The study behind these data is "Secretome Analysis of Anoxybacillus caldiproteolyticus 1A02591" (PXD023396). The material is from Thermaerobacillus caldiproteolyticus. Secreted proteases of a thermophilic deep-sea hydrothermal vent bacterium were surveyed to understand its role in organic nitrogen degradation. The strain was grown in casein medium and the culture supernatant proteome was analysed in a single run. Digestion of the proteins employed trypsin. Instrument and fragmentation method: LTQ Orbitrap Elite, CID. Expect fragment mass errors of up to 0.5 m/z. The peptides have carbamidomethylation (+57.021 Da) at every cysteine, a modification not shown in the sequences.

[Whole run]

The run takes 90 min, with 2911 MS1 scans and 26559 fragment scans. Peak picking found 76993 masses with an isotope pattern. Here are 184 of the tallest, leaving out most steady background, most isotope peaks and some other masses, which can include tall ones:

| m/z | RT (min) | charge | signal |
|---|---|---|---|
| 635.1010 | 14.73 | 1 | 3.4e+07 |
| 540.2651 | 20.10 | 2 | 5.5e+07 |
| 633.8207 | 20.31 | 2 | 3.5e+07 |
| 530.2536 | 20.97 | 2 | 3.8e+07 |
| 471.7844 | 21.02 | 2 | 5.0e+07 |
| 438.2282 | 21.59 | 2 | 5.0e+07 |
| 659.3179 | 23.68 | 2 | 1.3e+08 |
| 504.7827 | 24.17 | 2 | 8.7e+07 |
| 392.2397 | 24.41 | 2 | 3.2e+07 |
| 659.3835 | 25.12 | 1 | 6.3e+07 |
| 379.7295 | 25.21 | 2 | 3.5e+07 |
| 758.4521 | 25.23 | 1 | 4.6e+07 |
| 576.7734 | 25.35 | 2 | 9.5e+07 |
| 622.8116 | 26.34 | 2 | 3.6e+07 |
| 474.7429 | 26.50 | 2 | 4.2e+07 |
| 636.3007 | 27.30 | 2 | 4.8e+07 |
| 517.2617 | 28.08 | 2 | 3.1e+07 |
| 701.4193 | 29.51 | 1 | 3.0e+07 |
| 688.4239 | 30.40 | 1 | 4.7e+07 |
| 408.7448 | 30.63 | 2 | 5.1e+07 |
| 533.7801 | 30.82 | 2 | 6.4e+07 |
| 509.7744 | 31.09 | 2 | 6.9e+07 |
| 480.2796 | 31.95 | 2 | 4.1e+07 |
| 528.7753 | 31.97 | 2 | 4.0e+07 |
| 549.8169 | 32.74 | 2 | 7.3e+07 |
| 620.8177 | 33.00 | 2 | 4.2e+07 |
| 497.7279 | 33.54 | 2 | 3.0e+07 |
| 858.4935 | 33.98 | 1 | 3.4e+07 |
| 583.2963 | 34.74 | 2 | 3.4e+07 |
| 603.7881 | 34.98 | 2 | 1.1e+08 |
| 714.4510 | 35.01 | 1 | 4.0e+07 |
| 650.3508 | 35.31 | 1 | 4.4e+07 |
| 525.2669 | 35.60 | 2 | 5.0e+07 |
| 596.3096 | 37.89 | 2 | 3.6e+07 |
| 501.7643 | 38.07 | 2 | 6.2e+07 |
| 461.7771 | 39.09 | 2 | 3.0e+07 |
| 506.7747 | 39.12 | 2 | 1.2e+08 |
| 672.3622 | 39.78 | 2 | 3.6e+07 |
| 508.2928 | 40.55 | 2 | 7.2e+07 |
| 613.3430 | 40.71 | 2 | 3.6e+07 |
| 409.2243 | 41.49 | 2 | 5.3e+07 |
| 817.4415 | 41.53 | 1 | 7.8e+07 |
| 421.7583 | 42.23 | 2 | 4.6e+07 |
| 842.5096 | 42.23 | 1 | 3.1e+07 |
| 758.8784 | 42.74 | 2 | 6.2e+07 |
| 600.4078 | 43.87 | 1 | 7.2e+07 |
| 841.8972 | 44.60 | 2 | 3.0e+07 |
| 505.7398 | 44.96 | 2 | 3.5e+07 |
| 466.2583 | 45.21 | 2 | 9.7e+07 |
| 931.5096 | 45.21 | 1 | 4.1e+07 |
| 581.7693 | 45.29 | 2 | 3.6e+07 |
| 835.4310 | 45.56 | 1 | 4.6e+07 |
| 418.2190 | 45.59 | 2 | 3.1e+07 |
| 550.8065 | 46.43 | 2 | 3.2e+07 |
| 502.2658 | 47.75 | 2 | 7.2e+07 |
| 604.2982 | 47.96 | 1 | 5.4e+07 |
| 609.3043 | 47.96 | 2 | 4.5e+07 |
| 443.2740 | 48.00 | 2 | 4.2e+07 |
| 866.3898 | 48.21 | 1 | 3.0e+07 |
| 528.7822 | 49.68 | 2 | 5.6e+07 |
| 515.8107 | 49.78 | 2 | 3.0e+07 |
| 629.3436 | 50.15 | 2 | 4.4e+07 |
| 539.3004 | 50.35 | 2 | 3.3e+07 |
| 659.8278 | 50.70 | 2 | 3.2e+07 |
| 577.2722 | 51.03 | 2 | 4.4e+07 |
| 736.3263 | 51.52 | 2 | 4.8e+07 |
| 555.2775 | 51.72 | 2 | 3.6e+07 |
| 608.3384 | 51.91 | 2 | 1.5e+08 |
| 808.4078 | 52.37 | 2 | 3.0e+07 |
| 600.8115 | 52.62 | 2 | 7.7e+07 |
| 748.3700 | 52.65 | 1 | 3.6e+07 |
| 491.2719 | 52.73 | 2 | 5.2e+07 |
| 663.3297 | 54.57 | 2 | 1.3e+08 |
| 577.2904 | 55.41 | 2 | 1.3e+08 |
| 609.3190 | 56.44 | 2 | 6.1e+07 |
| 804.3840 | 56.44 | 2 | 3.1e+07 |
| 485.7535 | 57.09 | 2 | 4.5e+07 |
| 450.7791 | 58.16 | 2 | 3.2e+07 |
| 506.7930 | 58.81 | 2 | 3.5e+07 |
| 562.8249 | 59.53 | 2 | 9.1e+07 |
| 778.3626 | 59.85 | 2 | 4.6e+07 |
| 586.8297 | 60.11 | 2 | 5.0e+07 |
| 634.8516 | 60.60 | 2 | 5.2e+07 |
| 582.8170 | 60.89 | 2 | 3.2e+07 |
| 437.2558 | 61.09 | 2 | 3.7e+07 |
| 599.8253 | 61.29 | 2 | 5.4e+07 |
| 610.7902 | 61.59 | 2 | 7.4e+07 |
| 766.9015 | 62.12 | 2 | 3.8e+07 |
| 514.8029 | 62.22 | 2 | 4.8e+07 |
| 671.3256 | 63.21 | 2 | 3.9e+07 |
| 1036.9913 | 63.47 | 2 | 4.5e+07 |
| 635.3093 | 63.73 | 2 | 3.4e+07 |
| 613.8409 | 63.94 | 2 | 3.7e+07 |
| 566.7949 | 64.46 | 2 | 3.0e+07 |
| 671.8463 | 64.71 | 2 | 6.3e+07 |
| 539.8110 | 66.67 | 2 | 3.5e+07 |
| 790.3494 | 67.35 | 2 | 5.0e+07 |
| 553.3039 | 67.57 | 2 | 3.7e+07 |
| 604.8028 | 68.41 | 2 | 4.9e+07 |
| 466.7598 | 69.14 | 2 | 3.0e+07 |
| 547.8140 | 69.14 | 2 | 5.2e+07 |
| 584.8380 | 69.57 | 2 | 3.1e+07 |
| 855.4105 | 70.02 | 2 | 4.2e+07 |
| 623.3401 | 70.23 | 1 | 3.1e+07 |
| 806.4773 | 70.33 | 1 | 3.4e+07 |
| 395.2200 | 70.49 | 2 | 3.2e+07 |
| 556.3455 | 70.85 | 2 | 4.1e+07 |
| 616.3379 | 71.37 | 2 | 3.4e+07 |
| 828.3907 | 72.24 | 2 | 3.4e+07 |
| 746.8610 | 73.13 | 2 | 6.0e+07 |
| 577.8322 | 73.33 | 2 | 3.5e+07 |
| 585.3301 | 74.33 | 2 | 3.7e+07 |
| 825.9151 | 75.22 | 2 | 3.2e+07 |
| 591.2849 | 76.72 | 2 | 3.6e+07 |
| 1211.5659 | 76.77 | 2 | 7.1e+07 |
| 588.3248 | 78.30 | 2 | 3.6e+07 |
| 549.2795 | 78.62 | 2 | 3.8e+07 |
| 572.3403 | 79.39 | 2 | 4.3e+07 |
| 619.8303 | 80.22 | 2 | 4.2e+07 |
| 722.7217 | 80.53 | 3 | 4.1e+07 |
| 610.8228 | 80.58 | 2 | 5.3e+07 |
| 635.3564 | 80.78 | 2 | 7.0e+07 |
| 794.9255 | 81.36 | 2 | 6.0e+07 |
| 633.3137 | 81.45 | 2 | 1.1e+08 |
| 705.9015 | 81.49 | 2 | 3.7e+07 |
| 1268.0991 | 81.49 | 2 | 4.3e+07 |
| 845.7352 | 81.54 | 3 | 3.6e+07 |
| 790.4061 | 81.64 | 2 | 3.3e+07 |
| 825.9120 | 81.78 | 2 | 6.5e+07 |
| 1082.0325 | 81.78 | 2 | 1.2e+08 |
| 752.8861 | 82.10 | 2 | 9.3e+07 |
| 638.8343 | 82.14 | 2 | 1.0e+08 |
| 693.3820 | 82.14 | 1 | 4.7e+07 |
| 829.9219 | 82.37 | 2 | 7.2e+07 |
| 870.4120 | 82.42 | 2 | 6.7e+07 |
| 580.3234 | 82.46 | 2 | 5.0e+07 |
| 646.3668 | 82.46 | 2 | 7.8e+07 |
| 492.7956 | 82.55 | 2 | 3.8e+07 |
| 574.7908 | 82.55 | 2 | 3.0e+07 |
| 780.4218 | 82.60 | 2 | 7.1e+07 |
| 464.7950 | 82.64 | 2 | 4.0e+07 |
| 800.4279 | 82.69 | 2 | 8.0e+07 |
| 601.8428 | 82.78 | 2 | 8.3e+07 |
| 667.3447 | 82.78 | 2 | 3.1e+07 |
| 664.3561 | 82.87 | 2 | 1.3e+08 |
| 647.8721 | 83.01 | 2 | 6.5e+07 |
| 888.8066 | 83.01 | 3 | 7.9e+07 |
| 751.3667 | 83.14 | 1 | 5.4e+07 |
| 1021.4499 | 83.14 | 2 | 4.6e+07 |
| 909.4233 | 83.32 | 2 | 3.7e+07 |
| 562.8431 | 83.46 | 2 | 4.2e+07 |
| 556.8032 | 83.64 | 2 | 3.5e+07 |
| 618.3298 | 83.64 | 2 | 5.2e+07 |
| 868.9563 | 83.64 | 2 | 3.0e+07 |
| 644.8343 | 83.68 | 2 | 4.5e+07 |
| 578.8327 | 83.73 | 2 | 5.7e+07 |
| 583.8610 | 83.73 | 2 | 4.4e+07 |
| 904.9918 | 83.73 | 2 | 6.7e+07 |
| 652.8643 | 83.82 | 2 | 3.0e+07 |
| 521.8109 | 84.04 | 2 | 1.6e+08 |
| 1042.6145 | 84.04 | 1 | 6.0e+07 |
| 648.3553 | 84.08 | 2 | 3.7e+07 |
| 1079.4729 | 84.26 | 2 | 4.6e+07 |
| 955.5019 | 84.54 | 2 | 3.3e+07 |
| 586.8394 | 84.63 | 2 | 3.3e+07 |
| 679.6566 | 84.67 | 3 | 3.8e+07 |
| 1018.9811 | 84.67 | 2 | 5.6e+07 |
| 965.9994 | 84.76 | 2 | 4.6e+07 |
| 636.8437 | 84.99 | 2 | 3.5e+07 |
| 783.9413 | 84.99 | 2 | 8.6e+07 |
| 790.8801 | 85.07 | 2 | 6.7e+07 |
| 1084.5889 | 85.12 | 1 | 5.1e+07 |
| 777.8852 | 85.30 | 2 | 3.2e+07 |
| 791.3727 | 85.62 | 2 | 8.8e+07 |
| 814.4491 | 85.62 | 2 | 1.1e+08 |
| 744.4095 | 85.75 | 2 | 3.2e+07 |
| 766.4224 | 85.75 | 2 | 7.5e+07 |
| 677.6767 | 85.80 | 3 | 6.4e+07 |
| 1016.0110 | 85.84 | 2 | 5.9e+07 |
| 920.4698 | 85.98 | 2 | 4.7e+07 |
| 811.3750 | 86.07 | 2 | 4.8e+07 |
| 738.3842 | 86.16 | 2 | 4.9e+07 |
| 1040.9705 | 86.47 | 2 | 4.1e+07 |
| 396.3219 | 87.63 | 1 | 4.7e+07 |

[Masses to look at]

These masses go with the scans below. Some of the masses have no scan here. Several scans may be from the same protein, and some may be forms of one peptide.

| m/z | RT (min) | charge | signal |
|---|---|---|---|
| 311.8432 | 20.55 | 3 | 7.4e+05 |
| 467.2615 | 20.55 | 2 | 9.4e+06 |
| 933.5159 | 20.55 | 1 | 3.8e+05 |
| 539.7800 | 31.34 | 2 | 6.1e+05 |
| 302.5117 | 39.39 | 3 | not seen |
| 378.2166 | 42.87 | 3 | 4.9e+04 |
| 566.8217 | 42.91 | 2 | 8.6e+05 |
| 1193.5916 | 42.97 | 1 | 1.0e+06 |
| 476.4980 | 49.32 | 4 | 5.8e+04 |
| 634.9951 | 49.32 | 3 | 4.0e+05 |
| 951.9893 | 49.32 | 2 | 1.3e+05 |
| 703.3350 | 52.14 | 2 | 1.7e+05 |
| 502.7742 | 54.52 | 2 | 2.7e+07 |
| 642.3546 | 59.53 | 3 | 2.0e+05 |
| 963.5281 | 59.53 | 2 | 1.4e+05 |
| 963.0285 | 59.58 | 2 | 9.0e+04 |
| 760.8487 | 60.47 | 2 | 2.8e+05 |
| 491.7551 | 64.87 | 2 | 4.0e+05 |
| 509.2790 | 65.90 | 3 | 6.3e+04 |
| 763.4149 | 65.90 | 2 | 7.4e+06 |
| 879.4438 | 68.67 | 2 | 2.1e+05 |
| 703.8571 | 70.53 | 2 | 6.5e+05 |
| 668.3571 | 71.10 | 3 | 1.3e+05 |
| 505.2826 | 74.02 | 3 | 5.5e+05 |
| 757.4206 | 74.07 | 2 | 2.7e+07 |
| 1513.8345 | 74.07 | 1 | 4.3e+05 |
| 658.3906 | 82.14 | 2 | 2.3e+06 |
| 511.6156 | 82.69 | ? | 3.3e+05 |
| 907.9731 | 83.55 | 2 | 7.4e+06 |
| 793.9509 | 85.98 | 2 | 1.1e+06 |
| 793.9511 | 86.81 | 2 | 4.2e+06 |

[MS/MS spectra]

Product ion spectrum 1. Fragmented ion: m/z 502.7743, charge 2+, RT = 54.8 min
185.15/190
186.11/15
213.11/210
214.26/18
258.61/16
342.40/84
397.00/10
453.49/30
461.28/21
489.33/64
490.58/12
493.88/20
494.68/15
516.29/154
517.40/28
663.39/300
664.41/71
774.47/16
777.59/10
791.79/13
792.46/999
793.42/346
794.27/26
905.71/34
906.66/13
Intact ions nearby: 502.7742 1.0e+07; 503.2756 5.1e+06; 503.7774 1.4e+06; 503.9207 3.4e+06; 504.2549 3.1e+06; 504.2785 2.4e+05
Possible peptides:
1. VIEFPNSAK (high)
Ions assigned: 516.29 (y5); 663.39 (y6); 792.46 (y7); 905.71 (y8); 453.49 (y8++); 213.11 (b2); 342.40 (b3); 489.33 (b4); 774.47 (y7-H2O); 185.15 (a2); 461.28 (a4); 493.88 (parent-H2O++); 517.40 (y5 13C); 664.41 (y6 13C); 793.42 (y7 13C); 906.66 (y8 13C)

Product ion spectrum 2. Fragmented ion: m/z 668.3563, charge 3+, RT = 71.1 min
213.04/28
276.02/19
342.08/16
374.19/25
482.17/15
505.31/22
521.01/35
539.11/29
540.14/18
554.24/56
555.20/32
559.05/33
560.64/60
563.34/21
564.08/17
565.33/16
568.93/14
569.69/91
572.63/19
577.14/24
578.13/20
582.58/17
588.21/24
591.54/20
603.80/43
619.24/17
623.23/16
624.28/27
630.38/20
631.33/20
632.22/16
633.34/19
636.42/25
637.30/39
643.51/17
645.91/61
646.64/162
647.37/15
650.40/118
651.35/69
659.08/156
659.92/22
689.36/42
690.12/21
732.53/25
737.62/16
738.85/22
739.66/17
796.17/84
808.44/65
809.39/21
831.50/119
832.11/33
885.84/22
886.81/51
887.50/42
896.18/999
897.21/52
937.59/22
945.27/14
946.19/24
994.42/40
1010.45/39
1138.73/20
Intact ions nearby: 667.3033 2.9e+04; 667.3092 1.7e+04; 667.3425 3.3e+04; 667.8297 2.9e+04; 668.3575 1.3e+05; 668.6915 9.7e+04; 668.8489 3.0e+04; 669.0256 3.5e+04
Possible peptides:
1. LVEANVDVIVVDTAHGHSK (high)
Ions assigned: 636.42 (y6); 689.36 (y13++); 738.85 (y14++); 796.17 (y15++); 831.50 (y16++); 896.18 (y17++); 213.04 (b2)

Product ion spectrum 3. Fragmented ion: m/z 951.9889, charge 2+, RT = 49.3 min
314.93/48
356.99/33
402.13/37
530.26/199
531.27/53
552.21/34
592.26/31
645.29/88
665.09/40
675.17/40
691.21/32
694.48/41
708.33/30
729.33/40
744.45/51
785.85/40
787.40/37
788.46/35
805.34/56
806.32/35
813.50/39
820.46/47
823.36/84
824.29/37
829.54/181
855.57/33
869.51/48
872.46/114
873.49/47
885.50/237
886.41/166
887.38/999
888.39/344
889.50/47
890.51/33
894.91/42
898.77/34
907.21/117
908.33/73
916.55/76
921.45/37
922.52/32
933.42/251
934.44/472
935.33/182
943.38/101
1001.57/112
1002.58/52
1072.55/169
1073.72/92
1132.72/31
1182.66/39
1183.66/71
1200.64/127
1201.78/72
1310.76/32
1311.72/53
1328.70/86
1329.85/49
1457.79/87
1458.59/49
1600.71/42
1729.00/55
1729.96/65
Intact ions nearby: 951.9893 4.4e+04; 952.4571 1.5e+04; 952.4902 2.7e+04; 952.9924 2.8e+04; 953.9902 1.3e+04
Possible peptides:
1. NMSIEQQAEQVDKVKR (high)
Ions assigned: 402.13 (y3); 530.26 (y4); 645.29 (y5); 744.45 (y6); 872.46 (y7); 1001.57 (y8); 1072.55 (y9); 1200.64 (y10); 1328.70 (y11); 1457.79 (y12); 729.33 (y12++); 785.85 (y13++); 829.54 (y14++); 894.91 (y15++); 1600.71 (b14); 1182.66 (y10-H2O); 1183.66 (y10-NH3); 1310.76 (y11-H2O); 1311.72 (y11-NH3); 314.93 (b3-H2O); 531.27 (y4 13C); 873.49 (y7 13C); 1002.58 (y8 13C); 1073.72 (y9 13C); 1201.78 (y10 13C); 1329.85 (y11 13C)

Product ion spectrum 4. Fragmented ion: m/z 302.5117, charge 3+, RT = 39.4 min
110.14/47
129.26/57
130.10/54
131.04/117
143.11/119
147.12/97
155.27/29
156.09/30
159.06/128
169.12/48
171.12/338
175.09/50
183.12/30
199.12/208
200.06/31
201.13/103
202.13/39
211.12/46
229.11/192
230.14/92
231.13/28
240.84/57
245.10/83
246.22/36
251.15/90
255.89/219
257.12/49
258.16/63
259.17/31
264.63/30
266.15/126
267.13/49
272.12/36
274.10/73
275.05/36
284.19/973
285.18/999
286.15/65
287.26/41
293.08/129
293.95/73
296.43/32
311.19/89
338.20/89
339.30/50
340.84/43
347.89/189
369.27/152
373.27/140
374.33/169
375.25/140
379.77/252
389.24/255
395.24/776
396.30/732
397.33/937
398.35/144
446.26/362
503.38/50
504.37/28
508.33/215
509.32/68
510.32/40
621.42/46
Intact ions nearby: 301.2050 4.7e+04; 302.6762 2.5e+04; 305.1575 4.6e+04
Possible peptides:
1. (pyro)-QGGLGIIHK (high)
Ions assigned: 147.12 (y1); 284.19 (y2); 397.33 (y3); 255.89 (y4++); 171.12 (y4+++); 340.84 (y6++); 369.27 (y7++); 169.12 (b2); 110.14 (imm. H); 398.35 (y3 13C)

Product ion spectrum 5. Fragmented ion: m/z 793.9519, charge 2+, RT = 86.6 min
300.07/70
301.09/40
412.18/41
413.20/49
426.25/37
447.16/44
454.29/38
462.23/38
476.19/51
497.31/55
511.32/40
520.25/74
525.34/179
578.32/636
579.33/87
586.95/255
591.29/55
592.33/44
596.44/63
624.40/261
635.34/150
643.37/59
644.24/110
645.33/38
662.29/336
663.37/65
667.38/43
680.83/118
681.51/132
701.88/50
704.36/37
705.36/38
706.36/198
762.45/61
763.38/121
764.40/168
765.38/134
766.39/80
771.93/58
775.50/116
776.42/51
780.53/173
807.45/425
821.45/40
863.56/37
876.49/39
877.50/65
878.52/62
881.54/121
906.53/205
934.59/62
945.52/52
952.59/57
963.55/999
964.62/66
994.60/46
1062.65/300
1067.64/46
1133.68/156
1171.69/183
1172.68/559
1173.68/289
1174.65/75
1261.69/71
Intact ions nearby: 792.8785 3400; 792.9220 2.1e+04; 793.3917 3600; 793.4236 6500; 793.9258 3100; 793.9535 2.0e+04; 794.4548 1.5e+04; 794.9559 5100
Possible peptides:
1. LLVGAAVGVTADTMIR (high)
Ions assigned: 520.25 (y4); 635.34 (y5); 706.36 (y6); 807.45 (y7); 906.53 (y8); 963.55 (y9); 1062.65 (y10); 1133.68 (y11); 1261.69 (y13); 680.83 (y14++); 454.29 (b5); 525.34 (b6); 624.40 (b7); 681.51 (b8); 780.53 (b9); 881.54 (b10); 952.59 (b11); 1067.64 (b12); 945.52 (y9-H2O); 762.45 (b9-H2O); 863.56 (b10-H2O); 934.59 (b11-H2O); 426.25 (a5); 497.31 (a6); 596.44 (a7); 964.62 (y9 13C)

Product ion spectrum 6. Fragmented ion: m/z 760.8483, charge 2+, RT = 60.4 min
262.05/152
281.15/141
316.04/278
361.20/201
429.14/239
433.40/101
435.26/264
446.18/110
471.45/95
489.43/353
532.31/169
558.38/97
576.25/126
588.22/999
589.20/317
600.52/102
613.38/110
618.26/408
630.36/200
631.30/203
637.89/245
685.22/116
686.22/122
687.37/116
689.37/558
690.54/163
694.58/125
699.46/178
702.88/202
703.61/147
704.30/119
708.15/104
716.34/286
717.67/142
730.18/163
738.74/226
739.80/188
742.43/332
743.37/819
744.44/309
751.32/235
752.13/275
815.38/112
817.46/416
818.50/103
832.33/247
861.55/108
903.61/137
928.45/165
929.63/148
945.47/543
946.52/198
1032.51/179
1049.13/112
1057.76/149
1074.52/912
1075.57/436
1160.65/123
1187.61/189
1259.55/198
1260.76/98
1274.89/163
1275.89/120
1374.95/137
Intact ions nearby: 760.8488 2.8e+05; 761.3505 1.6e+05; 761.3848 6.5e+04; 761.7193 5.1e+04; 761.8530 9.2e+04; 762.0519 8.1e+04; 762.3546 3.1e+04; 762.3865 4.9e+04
Possible peptides:
1. N(deam)MSIEQQAEQVDK (high)
Ions assigned: 262.05 (y2); 361.20 (y3); 489.43 (y4); 618.26 (y5); 689.37 (y6); 817.46 (y7); 945.47 (y8); 1074.52 (y9); 1187.61 (y10); 637.89 (y11++); 703.61 (y12++); 576.25 (b5); 704.30 (b6); 832.33 (b7); 1032.51 (b9); 1259.55 (b11); 928.45 (y8-NH3); 316.04 (b3-H2O); 429.14 (b4-H2O); 686.22 (b6-H2O); 815.38 (b7-NH3); 752.13 (parent-H2O++); 690.54 (y6 13C); 818.50 (y7 13C); 946.52 (y8 13C); 1075.57 (y9 13C)

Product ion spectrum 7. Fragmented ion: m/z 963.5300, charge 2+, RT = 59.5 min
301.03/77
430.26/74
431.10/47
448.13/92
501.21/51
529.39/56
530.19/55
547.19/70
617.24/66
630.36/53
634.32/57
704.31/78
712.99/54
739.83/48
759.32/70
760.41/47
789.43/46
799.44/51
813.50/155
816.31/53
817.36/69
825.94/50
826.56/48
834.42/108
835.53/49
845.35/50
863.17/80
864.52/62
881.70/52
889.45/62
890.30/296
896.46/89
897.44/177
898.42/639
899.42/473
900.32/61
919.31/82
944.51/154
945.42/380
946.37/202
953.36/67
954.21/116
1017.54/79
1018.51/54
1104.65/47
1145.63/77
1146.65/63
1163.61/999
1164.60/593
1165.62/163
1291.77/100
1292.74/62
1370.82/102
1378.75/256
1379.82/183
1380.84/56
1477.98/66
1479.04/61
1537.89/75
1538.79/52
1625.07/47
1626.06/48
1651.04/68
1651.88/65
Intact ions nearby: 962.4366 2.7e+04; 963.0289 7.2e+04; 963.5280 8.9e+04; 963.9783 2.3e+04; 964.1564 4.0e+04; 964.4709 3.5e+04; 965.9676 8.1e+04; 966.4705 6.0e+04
Possible peptides:
1. NSVFVSKPGLHEEILQK picked at isotope +1 (high)
Ions assigned: 501.21 (y4); 630.36 (y5); 759.32 (y6); 896.46 (y7); 1163.61 (y10); 1291.77 (y11); 1378.75 (y12); 301.03 (b3); 448.13 (b4); 547.19 (b5); 634.32 (b6); 1537.89 (b14); 1145.63 (y10-H2O); 529.39 (b5-H2O); 617.24 (b6-NH3); 898.42 (b9-H2O); 897.44 (y16-H2O++ or y16-NH3++); 954.21 (parent-H2O++); 899.42 (b9-H2O 13C); 1164.60 (y10 13C); 1292.74 (y11 13C); 1379.82 (y12 13C); 1538.79 (b14 13C)

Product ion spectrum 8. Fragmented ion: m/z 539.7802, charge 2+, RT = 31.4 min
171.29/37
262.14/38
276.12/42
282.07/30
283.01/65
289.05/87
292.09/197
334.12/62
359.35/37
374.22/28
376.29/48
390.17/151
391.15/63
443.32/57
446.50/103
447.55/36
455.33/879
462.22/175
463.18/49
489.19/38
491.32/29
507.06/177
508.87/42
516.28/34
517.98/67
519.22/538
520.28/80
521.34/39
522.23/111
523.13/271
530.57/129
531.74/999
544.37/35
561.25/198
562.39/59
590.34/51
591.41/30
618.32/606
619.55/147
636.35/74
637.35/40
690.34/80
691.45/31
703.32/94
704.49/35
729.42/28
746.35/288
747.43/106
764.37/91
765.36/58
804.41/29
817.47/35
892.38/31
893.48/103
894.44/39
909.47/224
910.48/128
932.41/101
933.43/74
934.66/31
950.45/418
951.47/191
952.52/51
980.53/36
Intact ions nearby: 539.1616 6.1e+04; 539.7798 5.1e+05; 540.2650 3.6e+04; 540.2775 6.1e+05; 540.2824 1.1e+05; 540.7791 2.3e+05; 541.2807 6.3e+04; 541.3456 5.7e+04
Possible peptides:
1. KGEGAFLNDK (high)
Ions assigned: 262.14 (y2); 376.29 (y3); 489.19 (y4); 636.35 (y5); 764.37 (y7); 893.48 (y8); 950.45 (y9); 443.32 (b5); 590.34 (b6); 703.32 (b7); 817.47 (b8); 932.41 (b9); 618.32 (y5-H2O); 690.34 (y6-NH3); 746.35 (y7-H2O); 530.57 (parent-H2O++); 531.74 (parent-NH3++); 637.35 (y5 13C); 691.45 (y6-NH3 13C); 704.49 (b7 13C); 747.43 (y7-H2O 13C); 765.36 (y7 13C); 894.44 (y8 13C); 951.47 (y9 13C)

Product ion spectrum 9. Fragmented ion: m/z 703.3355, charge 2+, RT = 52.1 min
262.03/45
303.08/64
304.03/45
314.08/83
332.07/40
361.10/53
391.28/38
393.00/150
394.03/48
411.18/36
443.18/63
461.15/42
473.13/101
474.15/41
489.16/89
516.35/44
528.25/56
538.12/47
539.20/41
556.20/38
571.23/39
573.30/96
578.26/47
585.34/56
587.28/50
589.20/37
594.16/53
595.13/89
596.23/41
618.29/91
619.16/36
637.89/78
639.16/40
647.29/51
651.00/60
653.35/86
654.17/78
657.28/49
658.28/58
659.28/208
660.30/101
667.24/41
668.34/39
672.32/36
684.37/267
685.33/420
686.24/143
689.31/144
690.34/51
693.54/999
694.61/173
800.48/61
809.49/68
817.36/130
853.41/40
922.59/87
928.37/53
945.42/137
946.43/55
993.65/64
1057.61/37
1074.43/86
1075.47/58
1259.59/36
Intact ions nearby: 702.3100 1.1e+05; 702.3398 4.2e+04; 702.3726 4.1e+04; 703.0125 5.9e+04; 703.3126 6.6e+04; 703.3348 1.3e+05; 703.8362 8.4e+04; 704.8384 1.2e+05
Against scan 6, this peptide measures about 115.03 Da lighter. Recurring here: that scan's y3, y4, y5, y6, y7, y8, y9 and y11++. Shifted by that mass: scan 6's b5 to 461.15 (b4 here), b6 to 589.20 (b5 here).
Possible peptides:
1. MSIEQQAEQVDK (high)
Ions assigned: 262.03 (y2); 361.10 (y3); 489.16 (y4); 618.29 (y5); 689.31 (y6); 817.36 (y7); 945.42 (y8); 473.13 (y8++); 1074.43 (y9); 637.89 (y11++); 332.07 (b3); 461.15 (b4); 589.20 (b5); 1259.59 (b11); 672.32 (y6-NH3); 928.37 (y8-NH3); 314.08 (b3-H2O); 443.18 (b4-H2O); 571.23 (b5-H2O); 619.16 (y5 13C); 690.34 (y6 13C); 946.43 (y8 13C); 1075.47 (y9 13C)

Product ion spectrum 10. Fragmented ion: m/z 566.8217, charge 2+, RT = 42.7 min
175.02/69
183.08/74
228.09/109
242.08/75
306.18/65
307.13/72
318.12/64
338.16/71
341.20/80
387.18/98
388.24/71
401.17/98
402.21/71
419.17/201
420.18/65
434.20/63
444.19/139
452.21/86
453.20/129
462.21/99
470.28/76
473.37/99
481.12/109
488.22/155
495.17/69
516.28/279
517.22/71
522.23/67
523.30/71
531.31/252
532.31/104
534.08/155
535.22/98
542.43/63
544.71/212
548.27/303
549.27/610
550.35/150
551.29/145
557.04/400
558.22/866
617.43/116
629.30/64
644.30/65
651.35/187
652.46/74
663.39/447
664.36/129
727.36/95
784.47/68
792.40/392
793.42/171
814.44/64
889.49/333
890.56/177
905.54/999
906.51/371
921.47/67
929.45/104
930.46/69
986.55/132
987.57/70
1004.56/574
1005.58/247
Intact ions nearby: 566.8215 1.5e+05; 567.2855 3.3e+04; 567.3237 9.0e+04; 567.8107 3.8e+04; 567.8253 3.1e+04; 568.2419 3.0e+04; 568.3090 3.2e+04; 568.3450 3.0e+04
Compared with scan 1, the neutral mass is about 128.09 Da heavier. Recurring here: that scan's y5, y6, y7 and y8. Moved by the same mass: that scan's b2 to 341.20 (b3 here), b3 to 470.28 (b4 here), b4 to 617.43 (b5 here).
Possible peptides:
1. KVIEFPNSAK (high)
Ions assigned: 419.17 (y4); 516.28 (y5); 663.39 (y6); 792.40 (y7); 905.54 (y8); 1004.56 (y9); 228.09 (b2); 341.20 (b3); 470.28 (b4); 617.43 (b5); 986.55 (b9); 401.17 (y4-H2O); 452.21 (b4-H2O); 453.20 (b4-NH3 or y8++); 558.22 (parent-H2O++); 420.18 (y4 13C); 517.22 (y5 13C); 664.36 (y6 13C); 793.42 (y7 13C); 906.51 (y8 13C); 1005.58 (y9 13C)

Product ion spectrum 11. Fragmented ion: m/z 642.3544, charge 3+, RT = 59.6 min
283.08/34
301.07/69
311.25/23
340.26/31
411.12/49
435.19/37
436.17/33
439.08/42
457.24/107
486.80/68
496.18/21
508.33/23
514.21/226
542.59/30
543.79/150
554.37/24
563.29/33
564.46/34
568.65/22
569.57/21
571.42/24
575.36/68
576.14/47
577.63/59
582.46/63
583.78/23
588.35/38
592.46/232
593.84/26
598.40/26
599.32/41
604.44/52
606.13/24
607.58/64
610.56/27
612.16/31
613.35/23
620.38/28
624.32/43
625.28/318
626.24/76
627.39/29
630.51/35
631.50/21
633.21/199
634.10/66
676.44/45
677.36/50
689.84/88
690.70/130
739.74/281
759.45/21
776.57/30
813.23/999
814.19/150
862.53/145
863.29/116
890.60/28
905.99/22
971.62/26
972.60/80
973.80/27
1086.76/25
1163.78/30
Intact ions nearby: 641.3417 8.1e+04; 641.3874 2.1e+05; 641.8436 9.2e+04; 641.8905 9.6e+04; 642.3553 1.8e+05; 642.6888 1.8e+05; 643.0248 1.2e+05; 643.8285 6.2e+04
Possible peptides:
1. NSVFVSKPGLHEEILQK (high)
Ions assigned: 630.51 (y5); 759.45 (y6); 1163.78 (y10); 582.46 (y10++); 689.84 (y12++); 739.74 (y13++); 813.23 (y14++); 862.53 (y15++); 905.99 (y16++); 301.07 (b3); 583.78 (b11++)

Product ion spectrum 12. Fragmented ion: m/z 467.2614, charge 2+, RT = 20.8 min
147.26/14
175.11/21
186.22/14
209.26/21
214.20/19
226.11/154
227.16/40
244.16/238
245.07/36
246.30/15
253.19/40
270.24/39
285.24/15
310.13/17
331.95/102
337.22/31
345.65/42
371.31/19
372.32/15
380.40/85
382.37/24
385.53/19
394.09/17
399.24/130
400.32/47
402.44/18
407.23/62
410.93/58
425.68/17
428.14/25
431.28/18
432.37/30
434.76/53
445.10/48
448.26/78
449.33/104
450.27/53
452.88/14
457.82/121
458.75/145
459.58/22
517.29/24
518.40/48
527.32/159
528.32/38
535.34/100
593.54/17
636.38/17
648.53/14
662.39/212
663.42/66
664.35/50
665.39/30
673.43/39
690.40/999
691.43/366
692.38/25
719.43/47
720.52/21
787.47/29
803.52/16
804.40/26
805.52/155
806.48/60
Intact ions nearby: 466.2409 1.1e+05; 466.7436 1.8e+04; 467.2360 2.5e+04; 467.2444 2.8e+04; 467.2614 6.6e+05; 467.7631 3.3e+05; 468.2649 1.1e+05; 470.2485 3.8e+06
Possible peptides:
1. IREQYPK (high)
Ions assigned: 244.16 (y2); 407.23 (y3); 535.34 (y4); 270.24 (b2); 399.24 (b3); 527.32 (b4); 690.40 (b5); 787.47 (b6); 226.11 (y2-H2O); 517.29 (y4-H2O); 253.19 (b2-NH3); 382.37 (b3-NH3); 673.43 (b5-NH3); 662.39 (a5); 400.32 (b3 13C); 528.32 (b4 13C); 691.43 (b5 13C)

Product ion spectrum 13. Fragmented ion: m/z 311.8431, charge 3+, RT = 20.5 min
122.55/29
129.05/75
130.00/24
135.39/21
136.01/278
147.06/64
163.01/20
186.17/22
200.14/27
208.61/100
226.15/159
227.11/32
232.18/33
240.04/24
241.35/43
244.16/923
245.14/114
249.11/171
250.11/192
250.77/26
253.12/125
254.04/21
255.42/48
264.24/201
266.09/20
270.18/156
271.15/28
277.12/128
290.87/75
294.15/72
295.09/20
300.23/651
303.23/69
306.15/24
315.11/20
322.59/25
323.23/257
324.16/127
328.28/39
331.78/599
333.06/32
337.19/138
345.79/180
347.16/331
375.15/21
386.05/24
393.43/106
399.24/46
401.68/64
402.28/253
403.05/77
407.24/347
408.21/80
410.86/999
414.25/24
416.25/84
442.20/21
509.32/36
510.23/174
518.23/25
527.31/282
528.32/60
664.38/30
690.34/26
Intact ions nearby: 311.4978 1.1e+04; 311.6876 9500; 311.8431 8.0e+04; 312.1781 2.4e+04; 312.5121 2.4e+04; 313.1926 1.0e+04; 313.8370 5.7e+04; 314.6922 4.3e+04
Same neutral mass as scan 12, in a different charge state and at about the same time. The peaks in common include that scan's b2, b3, b4, b5, y2 and y3.
Possible peptides:
1. IREQYPK (high)
Ions assigned: 147.06 (y1); 244.16 (y2); 407.24 (y3); 664.38 (y5); 410.86 (y6++); 270.18 (b2); 399.24 (b3); 527.31 (b4); 264.24 (b4++); 690.34 (b5); 345.79 (b5++); 226.15 (y2-H2O); 253.12 (b2-NH3); 136.01 (imm. Y); 408.21 (y3 13C); 528.32 (b4 13C)

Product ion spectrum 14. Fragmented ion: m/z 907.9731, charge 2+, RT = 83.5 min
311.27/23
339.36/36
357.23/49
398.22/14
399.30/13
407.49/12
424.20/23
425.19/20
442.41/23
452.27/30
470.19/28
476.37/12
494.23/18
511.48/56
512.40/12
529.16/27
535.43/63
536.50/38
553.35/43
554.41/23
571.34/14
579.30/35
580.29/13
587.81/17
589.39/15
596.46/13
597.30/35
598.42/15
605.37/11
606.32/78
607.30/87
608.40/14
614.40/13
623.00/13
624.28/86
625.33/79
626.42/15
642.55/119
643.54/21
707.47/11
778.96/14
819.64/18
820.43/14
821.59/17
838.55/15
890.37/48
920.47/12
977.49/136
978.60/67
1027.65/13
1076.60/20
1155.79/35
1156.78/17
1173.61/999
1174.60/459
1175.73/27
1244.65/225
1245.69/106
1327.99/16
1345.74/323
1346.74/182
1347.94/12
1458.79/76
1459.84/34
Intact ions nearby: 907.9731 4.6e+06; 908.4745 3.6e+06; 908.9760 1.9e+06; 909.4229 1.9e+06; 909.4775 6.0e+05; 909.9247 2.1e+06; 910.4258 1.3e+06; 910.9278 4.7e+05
Possible peptides:
1. ENLITAPVGTTLEEAEK (high)
Ions assigned: 977.49 (y9); 1076.60 (y10); 1173.61 (y11); 1244.65 (y12); 1345.74 (y13); 1458.79 (y14); 357.23 (b3); 470.19 (b4); 642.55 (b6); 452.27 (b4-H2O); 553.35 (b5-H2O); 624.28 (b6-H2O); 442.41 (a4); 643.54 (b6 13C); 1174.60 (y11 13C); 1245.69 (y12 13C); 1346.74 (y13 13C); 1459.84 (y14 13C)

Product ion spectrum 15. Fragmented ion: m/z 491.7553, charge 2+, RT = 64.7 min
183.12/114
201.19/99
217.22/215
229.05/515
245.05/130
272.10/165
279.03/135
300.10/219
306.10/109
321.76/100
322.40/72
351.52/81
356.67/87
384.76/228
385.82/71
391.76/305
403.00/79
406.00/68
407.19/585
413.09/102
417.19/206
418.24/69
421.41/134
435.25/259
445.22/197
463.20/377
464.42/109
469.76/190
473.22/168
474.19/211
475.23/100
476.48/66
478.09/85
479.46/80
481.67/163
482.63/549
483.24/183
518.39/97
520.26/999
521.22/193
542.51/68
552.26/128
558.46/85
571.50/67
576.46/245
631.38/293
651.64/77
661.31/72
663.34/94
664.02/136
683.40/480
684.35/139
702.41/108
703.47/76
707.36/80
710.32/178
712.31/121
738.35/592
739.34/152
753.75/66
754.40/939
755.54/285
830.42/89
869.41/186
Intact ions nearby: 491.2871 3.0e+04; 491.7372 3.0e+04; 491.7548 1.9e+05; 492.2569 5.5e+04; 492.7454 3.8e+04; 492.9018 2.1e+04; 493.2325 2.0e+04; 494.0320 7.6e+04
Possible peptides:
1. LDAYITMR (high)
Ions assigned: 306.10 (y2); 407.19 (y3); 520.26 (y4); 683.40 (y5); 754.40 (y6); 869.41 (y7); 229.05 (b2); 300.10 (b3); 463.20 (b4); 445.22 (b4-H2O); 201.19 (a2); 272.10 (a3); 435.25 (y7++ or a4); 482.63 (parent-H2O++); 521.22 (y4 13C); 684.35 (y5 13C); 755.54 (y6 13C)

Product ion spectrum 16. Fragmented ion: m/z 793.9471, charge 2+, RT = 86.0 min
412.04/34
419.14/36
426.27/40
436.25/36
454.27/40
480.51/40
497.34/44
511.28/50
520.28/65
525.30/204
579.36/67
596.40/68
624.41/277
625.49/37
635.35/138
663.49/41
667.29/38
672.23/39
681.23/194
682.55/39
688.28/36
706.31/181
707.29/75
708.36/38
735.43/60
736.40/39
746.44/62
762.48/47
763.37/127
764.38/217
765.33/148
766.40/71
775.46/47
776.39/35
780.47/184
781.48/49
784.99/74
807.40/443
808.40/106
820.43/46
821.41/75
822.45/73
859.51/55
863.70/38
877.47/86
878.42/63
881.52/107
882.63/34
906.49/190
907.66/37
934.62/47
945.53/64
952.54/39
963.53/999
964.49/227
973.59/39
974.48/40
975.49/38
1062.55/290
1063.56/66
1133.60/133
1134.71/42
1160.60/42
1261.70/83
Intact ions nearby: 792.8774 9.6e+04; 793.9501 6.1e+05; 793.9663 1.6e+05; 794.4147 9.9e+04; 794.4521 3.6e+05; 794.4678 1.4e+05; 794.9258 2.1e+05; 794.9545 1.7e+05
Same precursor as scan 5. Recurring here: scan 5's y5, y6, y7, y8, y9, y10, y11 and y13.
Possible peptides:
1. LLVGAAVGVTADTMIR (high)
Ions assigned: 419.14 (y3); 520.28 (y4); 635.35 (y5); 706.31 (y6); 807.40 (y7); 906.49 (y8); 963.53 (y9); 1062.55 (y10); 1133.60 (y11); 1261.70 (y13); 454.27 (b5); 525.30 (b6); 624.41 (b7); 780.47 (b9); 881.52 (b10); 952.54 (b11); 688.28 (y6-H2O); 945.53 (y9-H2O); 436.25 (b5-H2O); 663.49 (b8-H2O); 762.48 (b9-H2O); 934.62 (b11-H2O); 426.27 (a5); 497.34 (a6); 596.40 (a7); 681.23 (y14++ or b8); 784.99 (parent-H2O++); 625.49 (b7 13C); 707.29 (y6 13C); 781.48 (b9 13C); 808.40 (y7 13C); 882.63 (b10 13C); 907.66 (y8 13C); 964.49 (y9 13C); 1063.56 (y10 13C); 1134.71 (y11 13C)

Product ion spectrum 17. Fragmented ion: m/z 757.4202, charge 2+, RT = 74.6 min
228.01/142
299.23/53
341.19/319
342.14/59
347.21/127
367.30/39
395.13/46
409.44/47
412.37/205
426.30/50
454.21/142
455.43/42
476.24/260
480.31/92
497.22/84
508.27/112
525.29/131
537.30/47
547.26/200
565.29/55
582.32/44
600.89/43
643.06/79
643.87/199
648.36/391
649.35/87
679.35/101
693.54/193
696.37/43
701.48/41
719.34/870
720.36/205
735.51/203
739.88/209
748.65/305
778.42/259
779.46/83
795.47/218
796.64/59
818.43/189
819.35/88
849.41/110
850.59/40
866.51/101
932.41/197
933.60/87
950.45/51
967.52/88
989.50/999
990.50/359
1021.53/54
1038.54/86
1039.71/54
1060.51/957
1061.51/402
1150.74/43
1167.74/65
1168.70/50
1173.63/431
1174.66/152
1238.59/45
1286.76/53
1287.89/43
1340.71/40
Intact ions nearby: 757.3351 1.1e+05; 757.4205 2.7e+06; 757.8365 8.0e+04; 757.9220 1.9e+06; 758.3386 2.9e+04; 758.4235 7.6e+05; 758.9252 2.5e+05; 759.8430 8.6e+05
Possible peptides:
1. LNIIAGNVATAEATR (high)
Ions assigned: 347.21 (y3); 476.24 (y4); 547.26 (y5); 648.36 (y6); 719.34 (y7); 818.43 (y8); 932.41 (y9); 989.50 (y10); 1060.51 (y11); 1173.63 (y12); 1286.76 (y13); 643.87 (y13++); 228.01 (b2); 341.19 (b3); 454.21 (b4); 525.29 (b5); 582.32 (b6); 696.37 (b7); 795.47 (b8); 866.51 (b9); 967.52 (b10); 1038.54 (b11); 1167.74 (b12); 1238.59 (b13); 508.27 (b5-NH3); 565.29 (b6-NH3); 679.35 (b7-NH3); 778.42 (b8-NH3); 849.41 (b9-NH3); 950.45 (b10-NH3); 1021.53 (b11-NH3); 426.30 (a4); 748.65 (parent-H2O++); 649.35 (y6 13C); 720.36 (y7 13C); 779.46 (b8-NH3 13C); 796.64 (b8 13C); 819.35 (y8 13C); 850.59 (b9-NH3 13C); 933.60 (y9 13C); 990.50 (y10 13C); 1039.71 (b11 13C); 1061.51 (y11 13C); 1168.70 (b12 13C); 1174.66 (y12 13C); 1287.89 (y13 13C)

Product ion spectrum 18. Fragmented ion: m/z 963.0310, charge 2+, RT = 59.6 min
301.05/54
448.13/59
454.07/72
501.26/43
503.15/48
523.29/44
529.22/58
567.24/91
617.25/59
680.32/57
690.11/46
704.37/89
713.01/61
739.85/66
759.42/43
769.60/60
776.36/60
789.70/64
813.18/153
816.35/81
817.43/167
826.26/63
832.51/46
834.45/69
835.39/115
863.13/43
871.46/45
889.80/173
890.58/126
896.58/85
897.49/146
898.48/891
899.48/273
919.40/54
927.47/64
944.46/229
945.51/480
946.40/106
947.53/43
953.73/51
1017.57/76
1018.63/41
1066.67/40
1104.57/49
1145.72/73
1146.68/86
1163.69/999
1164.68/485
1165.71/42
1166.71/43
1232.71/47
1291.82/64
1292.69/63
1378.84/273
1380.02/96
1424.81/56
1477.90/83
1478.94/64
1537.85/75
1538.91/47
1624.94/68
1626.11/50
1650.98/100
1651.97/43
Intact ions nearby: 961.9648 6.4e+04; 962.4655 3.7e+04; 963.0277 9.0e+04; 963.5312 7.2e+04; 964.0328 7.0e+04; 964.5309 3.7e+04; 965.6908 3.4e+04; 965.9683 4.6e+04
The same neutral mass as scan 11, at another charge and at about the same time. Shared peaks include scan 11's y6, y10, y12++ and y14++.
Possible peptides:
1. NSVFVSKPGLHEEILQK (high)
Ions assigned: 501.26 (y4); 759.42 (y6); 896.58 (y7); 1066.67 (y9); 1163.69 (y10); 1291.82 (y11); 1378.84 (y12); 690.11 (y12++); 1477.90 (y13); 1624.94 (y14); 813.18 (y14++); 448.13 (b4); 1166.71 (b11); 1424.81 (b13); 1537.85 (b14); 1650.98 (b15); 1145.72 (y10-H2O); 1146.68 (y10-NH3); 529.22 (b5-H2O); 617.25 (b6-NH3); 898.48 (b9-H2O); 1164.68 (y10 13C); 1292.69 (y11 13C); 1380.02 (y12 13C); 1478.94 (y13 13C); 1538.91 (b14 13C); 1626.11 (y14 13C); 1651.97 (b15 13C)

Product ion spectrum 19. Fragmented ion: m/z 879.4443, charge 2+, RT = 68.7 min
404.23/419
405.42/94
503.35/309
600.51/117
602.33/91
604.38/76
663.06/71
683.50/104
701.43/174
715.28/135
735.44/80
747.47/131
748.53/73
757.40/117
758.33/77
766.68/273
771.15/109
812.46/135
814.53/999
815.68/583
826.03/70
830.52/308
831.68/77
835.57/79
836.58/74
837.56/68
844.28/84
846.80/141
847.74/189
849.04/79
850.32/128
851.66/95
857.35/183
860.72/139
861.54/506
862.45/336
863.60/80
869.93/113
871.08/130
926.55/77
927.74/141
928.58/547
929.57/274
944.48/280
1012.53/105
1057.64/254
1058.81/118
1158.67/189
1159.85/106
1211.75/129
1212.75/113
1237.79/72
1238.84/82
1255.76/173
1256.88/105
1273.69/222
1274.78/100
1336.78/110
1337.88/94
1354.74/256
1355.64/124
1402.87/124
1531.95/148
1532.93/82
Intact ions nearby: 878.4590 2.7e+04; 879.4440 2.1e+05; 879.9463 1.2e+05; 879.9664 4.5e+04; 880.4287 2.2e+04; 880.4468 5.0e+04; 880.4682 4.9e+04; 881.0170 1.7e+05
Possible peptides:
1. IIEEDTENPDVVSLGK (high)
Ions assigned: 404.23 (y4); 503.35 (y5); 602.33 (y6); 814.53 (y8); 928.58 (y9); 1057.64 (y10); 1158.67 (y11); 1273.69 (y12); 1402.87 (y13); 766.68 (y14++); 701.43 (b6); 830.52 (b7); 944.48 (b8); 1354.74 (b12); 812.46 (b7-H2O); 926.55 (b8-H2O); 1237.79 (b11-H2O); 1336.78 (b12-H2O); 1255.76 (b11 or y12-H2O); 405.42 (y4 13C); 815.68 (y8 13C); 831.68 (b7 13C); 929.57 (y9 13C); 1058.81 (y10 13C); 1159.85 (y11 13C); 1274.78 (y12 13C); 1337.88 (b12-H2O 13C); 1355.64 (b12 13C)

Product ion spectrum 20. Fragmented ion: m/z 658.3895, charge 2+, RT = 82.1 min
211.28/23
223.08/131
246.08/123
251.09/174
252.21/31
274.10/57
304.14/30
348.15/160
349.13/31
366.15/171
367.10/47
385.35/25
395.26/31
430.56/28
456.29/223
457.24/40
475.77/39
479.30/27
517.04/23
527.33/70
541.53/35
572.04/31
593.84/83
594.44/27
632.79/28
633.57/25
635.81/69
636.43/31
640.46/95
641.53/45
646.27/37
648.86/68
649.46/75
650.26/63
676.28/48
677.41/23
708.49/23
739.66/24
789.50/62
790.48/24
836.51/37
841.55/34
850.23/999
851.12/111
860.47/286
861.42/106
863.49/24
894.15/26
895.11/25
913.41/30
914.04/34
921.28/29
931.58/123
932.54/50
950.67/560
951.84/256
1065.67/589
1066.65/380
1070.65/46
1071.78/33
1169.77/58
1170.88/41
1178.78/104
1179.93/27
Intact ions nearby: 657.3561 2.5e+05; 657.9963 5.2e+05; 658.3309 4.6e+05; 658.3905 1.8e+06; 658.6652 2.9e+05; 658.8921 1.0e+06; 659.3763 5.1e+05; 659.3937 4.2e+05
Possible peptides:
1. HIDPNVLAPLVK (high)
Ions assigned: 246.08 (y2); 456.29 (y4); 527.33 (y5); 640.46 (y6); 739.66 (y7); 950.67 (y9); 475.77 (y9++); 1065.67 (y10); 1178.78 (y11); 251.09 (b2); 366.15 (b3); 676.28 (b6); 789.50 (b7); 860.47 (b8); 1070.65 (b10); 1169.77 (b11); 836.51 (y8-NH3); 348.15 (b3-H2O); 223.08 (a2); 649.46 (parent-H2O++); 367.10 (b3 13C); 457.24 (y4 13C); 641.53 (y6 13C); 677.41 (b6 13C); 790.48 (b7 13C); 861.42 (b8 13C); 951.84 (y9 13C); 1066.65 (y10 13C); 1071.78 (b10 13C); 1170.88 (b11 13C); 1179.93 (y11 13C)

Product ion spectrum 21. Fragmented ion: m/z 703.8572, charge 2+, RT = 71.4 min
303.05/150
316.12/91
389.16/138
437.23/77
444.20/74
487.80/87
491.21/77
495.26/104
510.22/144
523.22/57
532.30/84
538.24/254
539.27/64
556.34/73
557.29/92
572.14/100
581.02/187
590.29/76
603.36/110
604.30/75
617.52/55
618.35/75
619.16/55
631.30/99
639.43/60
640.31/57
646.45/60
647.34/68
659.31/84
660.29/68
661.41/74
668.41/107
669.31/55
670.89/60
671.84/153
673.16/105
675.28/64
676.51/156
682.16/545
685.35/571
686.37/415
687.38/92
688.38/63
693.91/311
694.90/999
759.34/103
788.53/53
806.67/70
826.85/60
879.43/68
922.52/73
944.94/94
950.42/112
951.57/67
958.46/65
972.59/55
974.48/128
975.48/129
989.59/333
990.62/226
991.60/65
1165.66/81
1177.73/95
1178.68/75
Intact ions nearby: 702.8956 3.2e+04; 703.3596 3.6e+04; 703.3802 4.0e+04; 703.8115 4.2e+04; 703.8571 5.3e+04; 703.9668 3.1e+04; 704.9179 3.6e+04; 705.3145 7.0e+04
Possible peptides:
1. QIDQYAQQWVK (high)
Ions assigned: 759.34 (y6); 922.52 (y7); 1165.66 (y9); 975.48 (b8); 631.30 (b5-NH3); 958.46 (b8-NH3); 694.90 (parent-H2O++)

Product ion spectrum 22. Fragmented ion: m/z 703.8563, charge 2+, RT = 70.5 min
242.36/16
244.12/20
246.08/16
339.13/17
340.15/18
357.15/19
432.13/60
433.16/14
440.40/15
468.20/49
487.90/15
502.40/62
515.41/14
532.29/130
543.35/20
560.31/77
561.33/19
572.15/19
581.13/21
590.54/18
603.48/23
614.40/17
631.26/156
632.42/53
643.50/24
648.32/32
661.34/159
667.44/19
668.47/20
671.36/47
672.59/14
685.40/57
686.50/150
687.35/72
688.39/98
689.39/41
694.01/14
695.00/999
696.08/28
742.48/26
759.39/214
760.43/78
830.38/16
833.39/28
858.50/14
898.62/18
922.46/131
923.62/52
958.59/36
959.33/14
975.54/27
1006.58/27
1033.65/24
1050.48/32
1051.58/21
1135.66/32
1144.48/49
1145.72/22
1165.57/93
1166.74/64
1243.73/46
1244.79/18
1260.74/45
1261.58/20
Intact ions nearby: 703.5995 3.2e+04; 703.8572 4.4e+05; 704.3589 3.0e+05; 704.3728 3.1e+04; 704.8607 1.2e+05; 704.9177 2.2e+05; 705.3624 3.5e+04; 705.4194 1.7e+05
The same precursor as scan 21. Recurring here: scan 21's b8, y6, y7 and y9.
Possible peptides:
1. QIDQYAQQWVK (high)
Ions assigned: 432.13 (y3); 560.31 (y4); 688.39 (y5); 759.39 (y6); 922.46 (y7); 1050.48 (y8); 1165.57 (y9); 648.32 (b5); 975.54 (b8); 543.35 (y4-NH3); 671.36 (y5-NH3); 742.48 (y6-NH3); 340.15 (b3-NH3); 468.20 (b4-NH3); 631.26 (b5-NH3); 1144.48 (b9-NH3); 695.00 (parent-H2O++); 433.16 (y3 13C); 561.33 (y4 13C); 632.42 (b5-NH3 13C); 689.39 (y5 13C); 760.43 (y6 13C); 923.62 (y7 13C); 1051.58 (y8 13C); 1166.74 (y9 13C)

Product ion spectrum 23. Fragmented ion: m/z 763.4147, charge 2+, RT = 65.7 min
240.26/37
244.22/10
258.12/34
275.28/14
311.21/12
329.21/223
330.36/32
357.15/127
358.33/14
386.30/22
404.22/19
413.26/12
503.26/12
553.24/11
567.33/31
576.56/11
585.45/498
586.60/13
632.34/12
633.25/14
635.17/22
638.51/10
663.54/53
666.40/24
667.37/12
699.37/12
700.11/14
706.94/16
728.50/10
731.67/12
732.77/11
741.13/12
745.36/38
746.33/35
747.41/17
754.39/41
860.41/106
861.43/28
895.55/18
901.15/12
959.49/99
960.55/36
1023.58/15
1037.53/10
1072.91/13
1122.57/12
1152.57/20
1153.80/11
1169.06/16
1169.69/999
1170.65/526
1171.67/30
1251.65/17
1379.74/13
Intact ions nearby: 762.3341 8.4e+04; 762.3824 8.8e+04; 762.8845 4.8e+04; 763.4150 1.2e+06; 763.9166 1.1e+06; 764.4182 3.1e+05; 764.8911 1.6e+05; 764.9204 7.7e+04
Possible peptides:
1. ISGVPIVNNEVEQK (high)
Ions assigned: 404.22 (y3); 503.26 (y4); 632.34 (y5); 746.33 (y6); 860.41 (y7); 959.49 (y8); 1169.69 (y10); 585.45 (y10++); 635.17 (y11++); 663.54 (y12++); 357.15 (b4); 567.33 (b6); 666.40 (b7); 1023.58 (b10); 1122.57 (b11); 1379.74 (b13); 386.30 (y3-H2O); 240.26 (b3-H2O); 329.21 (a4); 754.39 (parent-H2O++); 358.33 (b4 13C); 667.37 (b7 13C); 747.41 (y6 13C); 861.43 (y7 13C); 960.55 (y8 13C); 1170.65 (y10 13C)

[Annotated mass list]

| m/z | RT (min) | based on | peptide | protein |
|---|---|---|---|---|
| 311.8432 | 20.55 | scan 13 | IREQYPK | guaB |
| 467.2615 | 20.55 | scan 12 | IREQYPK | guaB |
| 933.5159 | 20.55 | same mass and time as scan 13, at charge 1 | IREQYPK | guaB |
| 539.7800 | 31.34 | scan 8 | KGEGAFLNDK | inositol-phosphate phosphatase (A0A7V9Z548) |
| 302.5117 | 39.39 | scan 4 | (pyro)-QGGLGIIHK | guaB |
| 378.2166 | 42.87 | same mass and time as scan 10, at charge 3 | KVIEFPNSAK | guaB |
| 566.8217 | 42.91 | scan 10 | KVIEFPNSAK | guaB |
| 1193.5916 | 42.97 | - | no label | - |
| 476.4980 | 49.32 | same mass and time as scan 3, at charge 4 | NMSIEQQAEQVDKVKR | guaB |
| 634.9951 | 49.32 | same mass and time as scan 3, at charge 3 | NMSIEQQAEQVDKVKR | guaB |
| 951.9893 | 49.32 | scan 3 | NMSIEQQAEQVDKVKR | guaB |
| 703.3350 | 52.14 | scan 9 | MSIEQQAEQVDK | guaB |
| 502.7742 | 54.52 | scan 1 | VIEFPNSAK | guaB |
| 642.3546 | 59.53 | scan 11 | NSVFVSKPGLHEEILQK | inositol-phosphate phosphatase (A0A7V9Z548) |
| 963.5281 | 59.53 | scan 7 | NSVFVSKPGLHEEILQK picked at isotope +1 | inositol-phosphate phosphatase (A0A7V9Z548) |
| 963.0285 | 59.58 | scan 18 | NSVFVSKPGLHEEILQK | inositol-phosphate phosphatase (A0A7V9Z548) |
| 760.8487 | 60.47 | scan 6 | N(deam)MSIEQQAEQVDK | guaB |
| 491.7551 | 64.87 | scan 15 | LDAYITMR | inositol-phosphate phosphatase (A0A7V9Z548) |
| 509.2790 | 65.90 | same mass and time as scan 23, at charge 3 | ISGVPIVNNEVEQK | guaB |
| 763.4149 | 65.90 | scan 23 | ISGVPIVNNEVEQK | guaB |
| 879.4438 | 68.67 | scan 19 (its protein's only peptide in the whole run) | IIEEDTENPDVVSLGK | greA (rests on one peptide) |
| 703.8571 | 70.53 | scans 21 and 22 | QIDQYAQQWVK | inositol-phosphate phosphatase (A0A7V9Z548) |
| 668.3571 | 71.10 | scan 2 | LVEANVDVIVVDTAHGHSK | guaB |
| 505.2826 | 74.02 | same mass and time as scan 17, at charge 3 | LNIIAGNVATAEATR | guaB |
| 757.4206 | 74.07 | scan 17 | LNIIAGNVATAEATR | guaB |
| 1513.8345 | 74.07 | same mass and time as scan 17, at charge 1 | LNIIAGNVATAEATR | guaB |
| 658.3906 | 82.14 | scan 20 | HIDPNVLAPLVK | inositol-phosphate phosphatase (A0A7V9Z548) |
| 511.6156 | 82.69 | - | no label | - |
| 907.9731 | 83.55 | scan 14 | ENLITAPVGTTLEEAEK | guaB |
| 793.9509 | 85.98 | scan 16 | LLVGAAVGVTADTMIR | guaB |
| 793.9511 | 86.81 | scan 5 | LLVGAAVGVTADTMIR | guaB |

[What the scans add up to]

- Scans 1, 2, 3, 4, 5, 6, 9, 10, 12, 13, 14, 16, 17 and 23: 12 peptides of Inosine-5'-monophosphate dehydrogenase (guaB, A0A7V9ZA86, Thermaerobacillus caldiproteolyticus). These scans cover residues 66-90, 120-133, 160-176, 206-215, 221-236, 240-258 and 267-288 of its 488 residues.
- Scans 7, 8, 11, 15, 18, 20, 21 and 22: 5 peptides of inositol-phosphate phosphatase (HNR31_000908, A0A7V9Z548, Thermaerobacillus caldiproteolyticus). These scans cover residues 7-17, 133-142, 169-180, 203-210 and 244-260 of its 264 residues.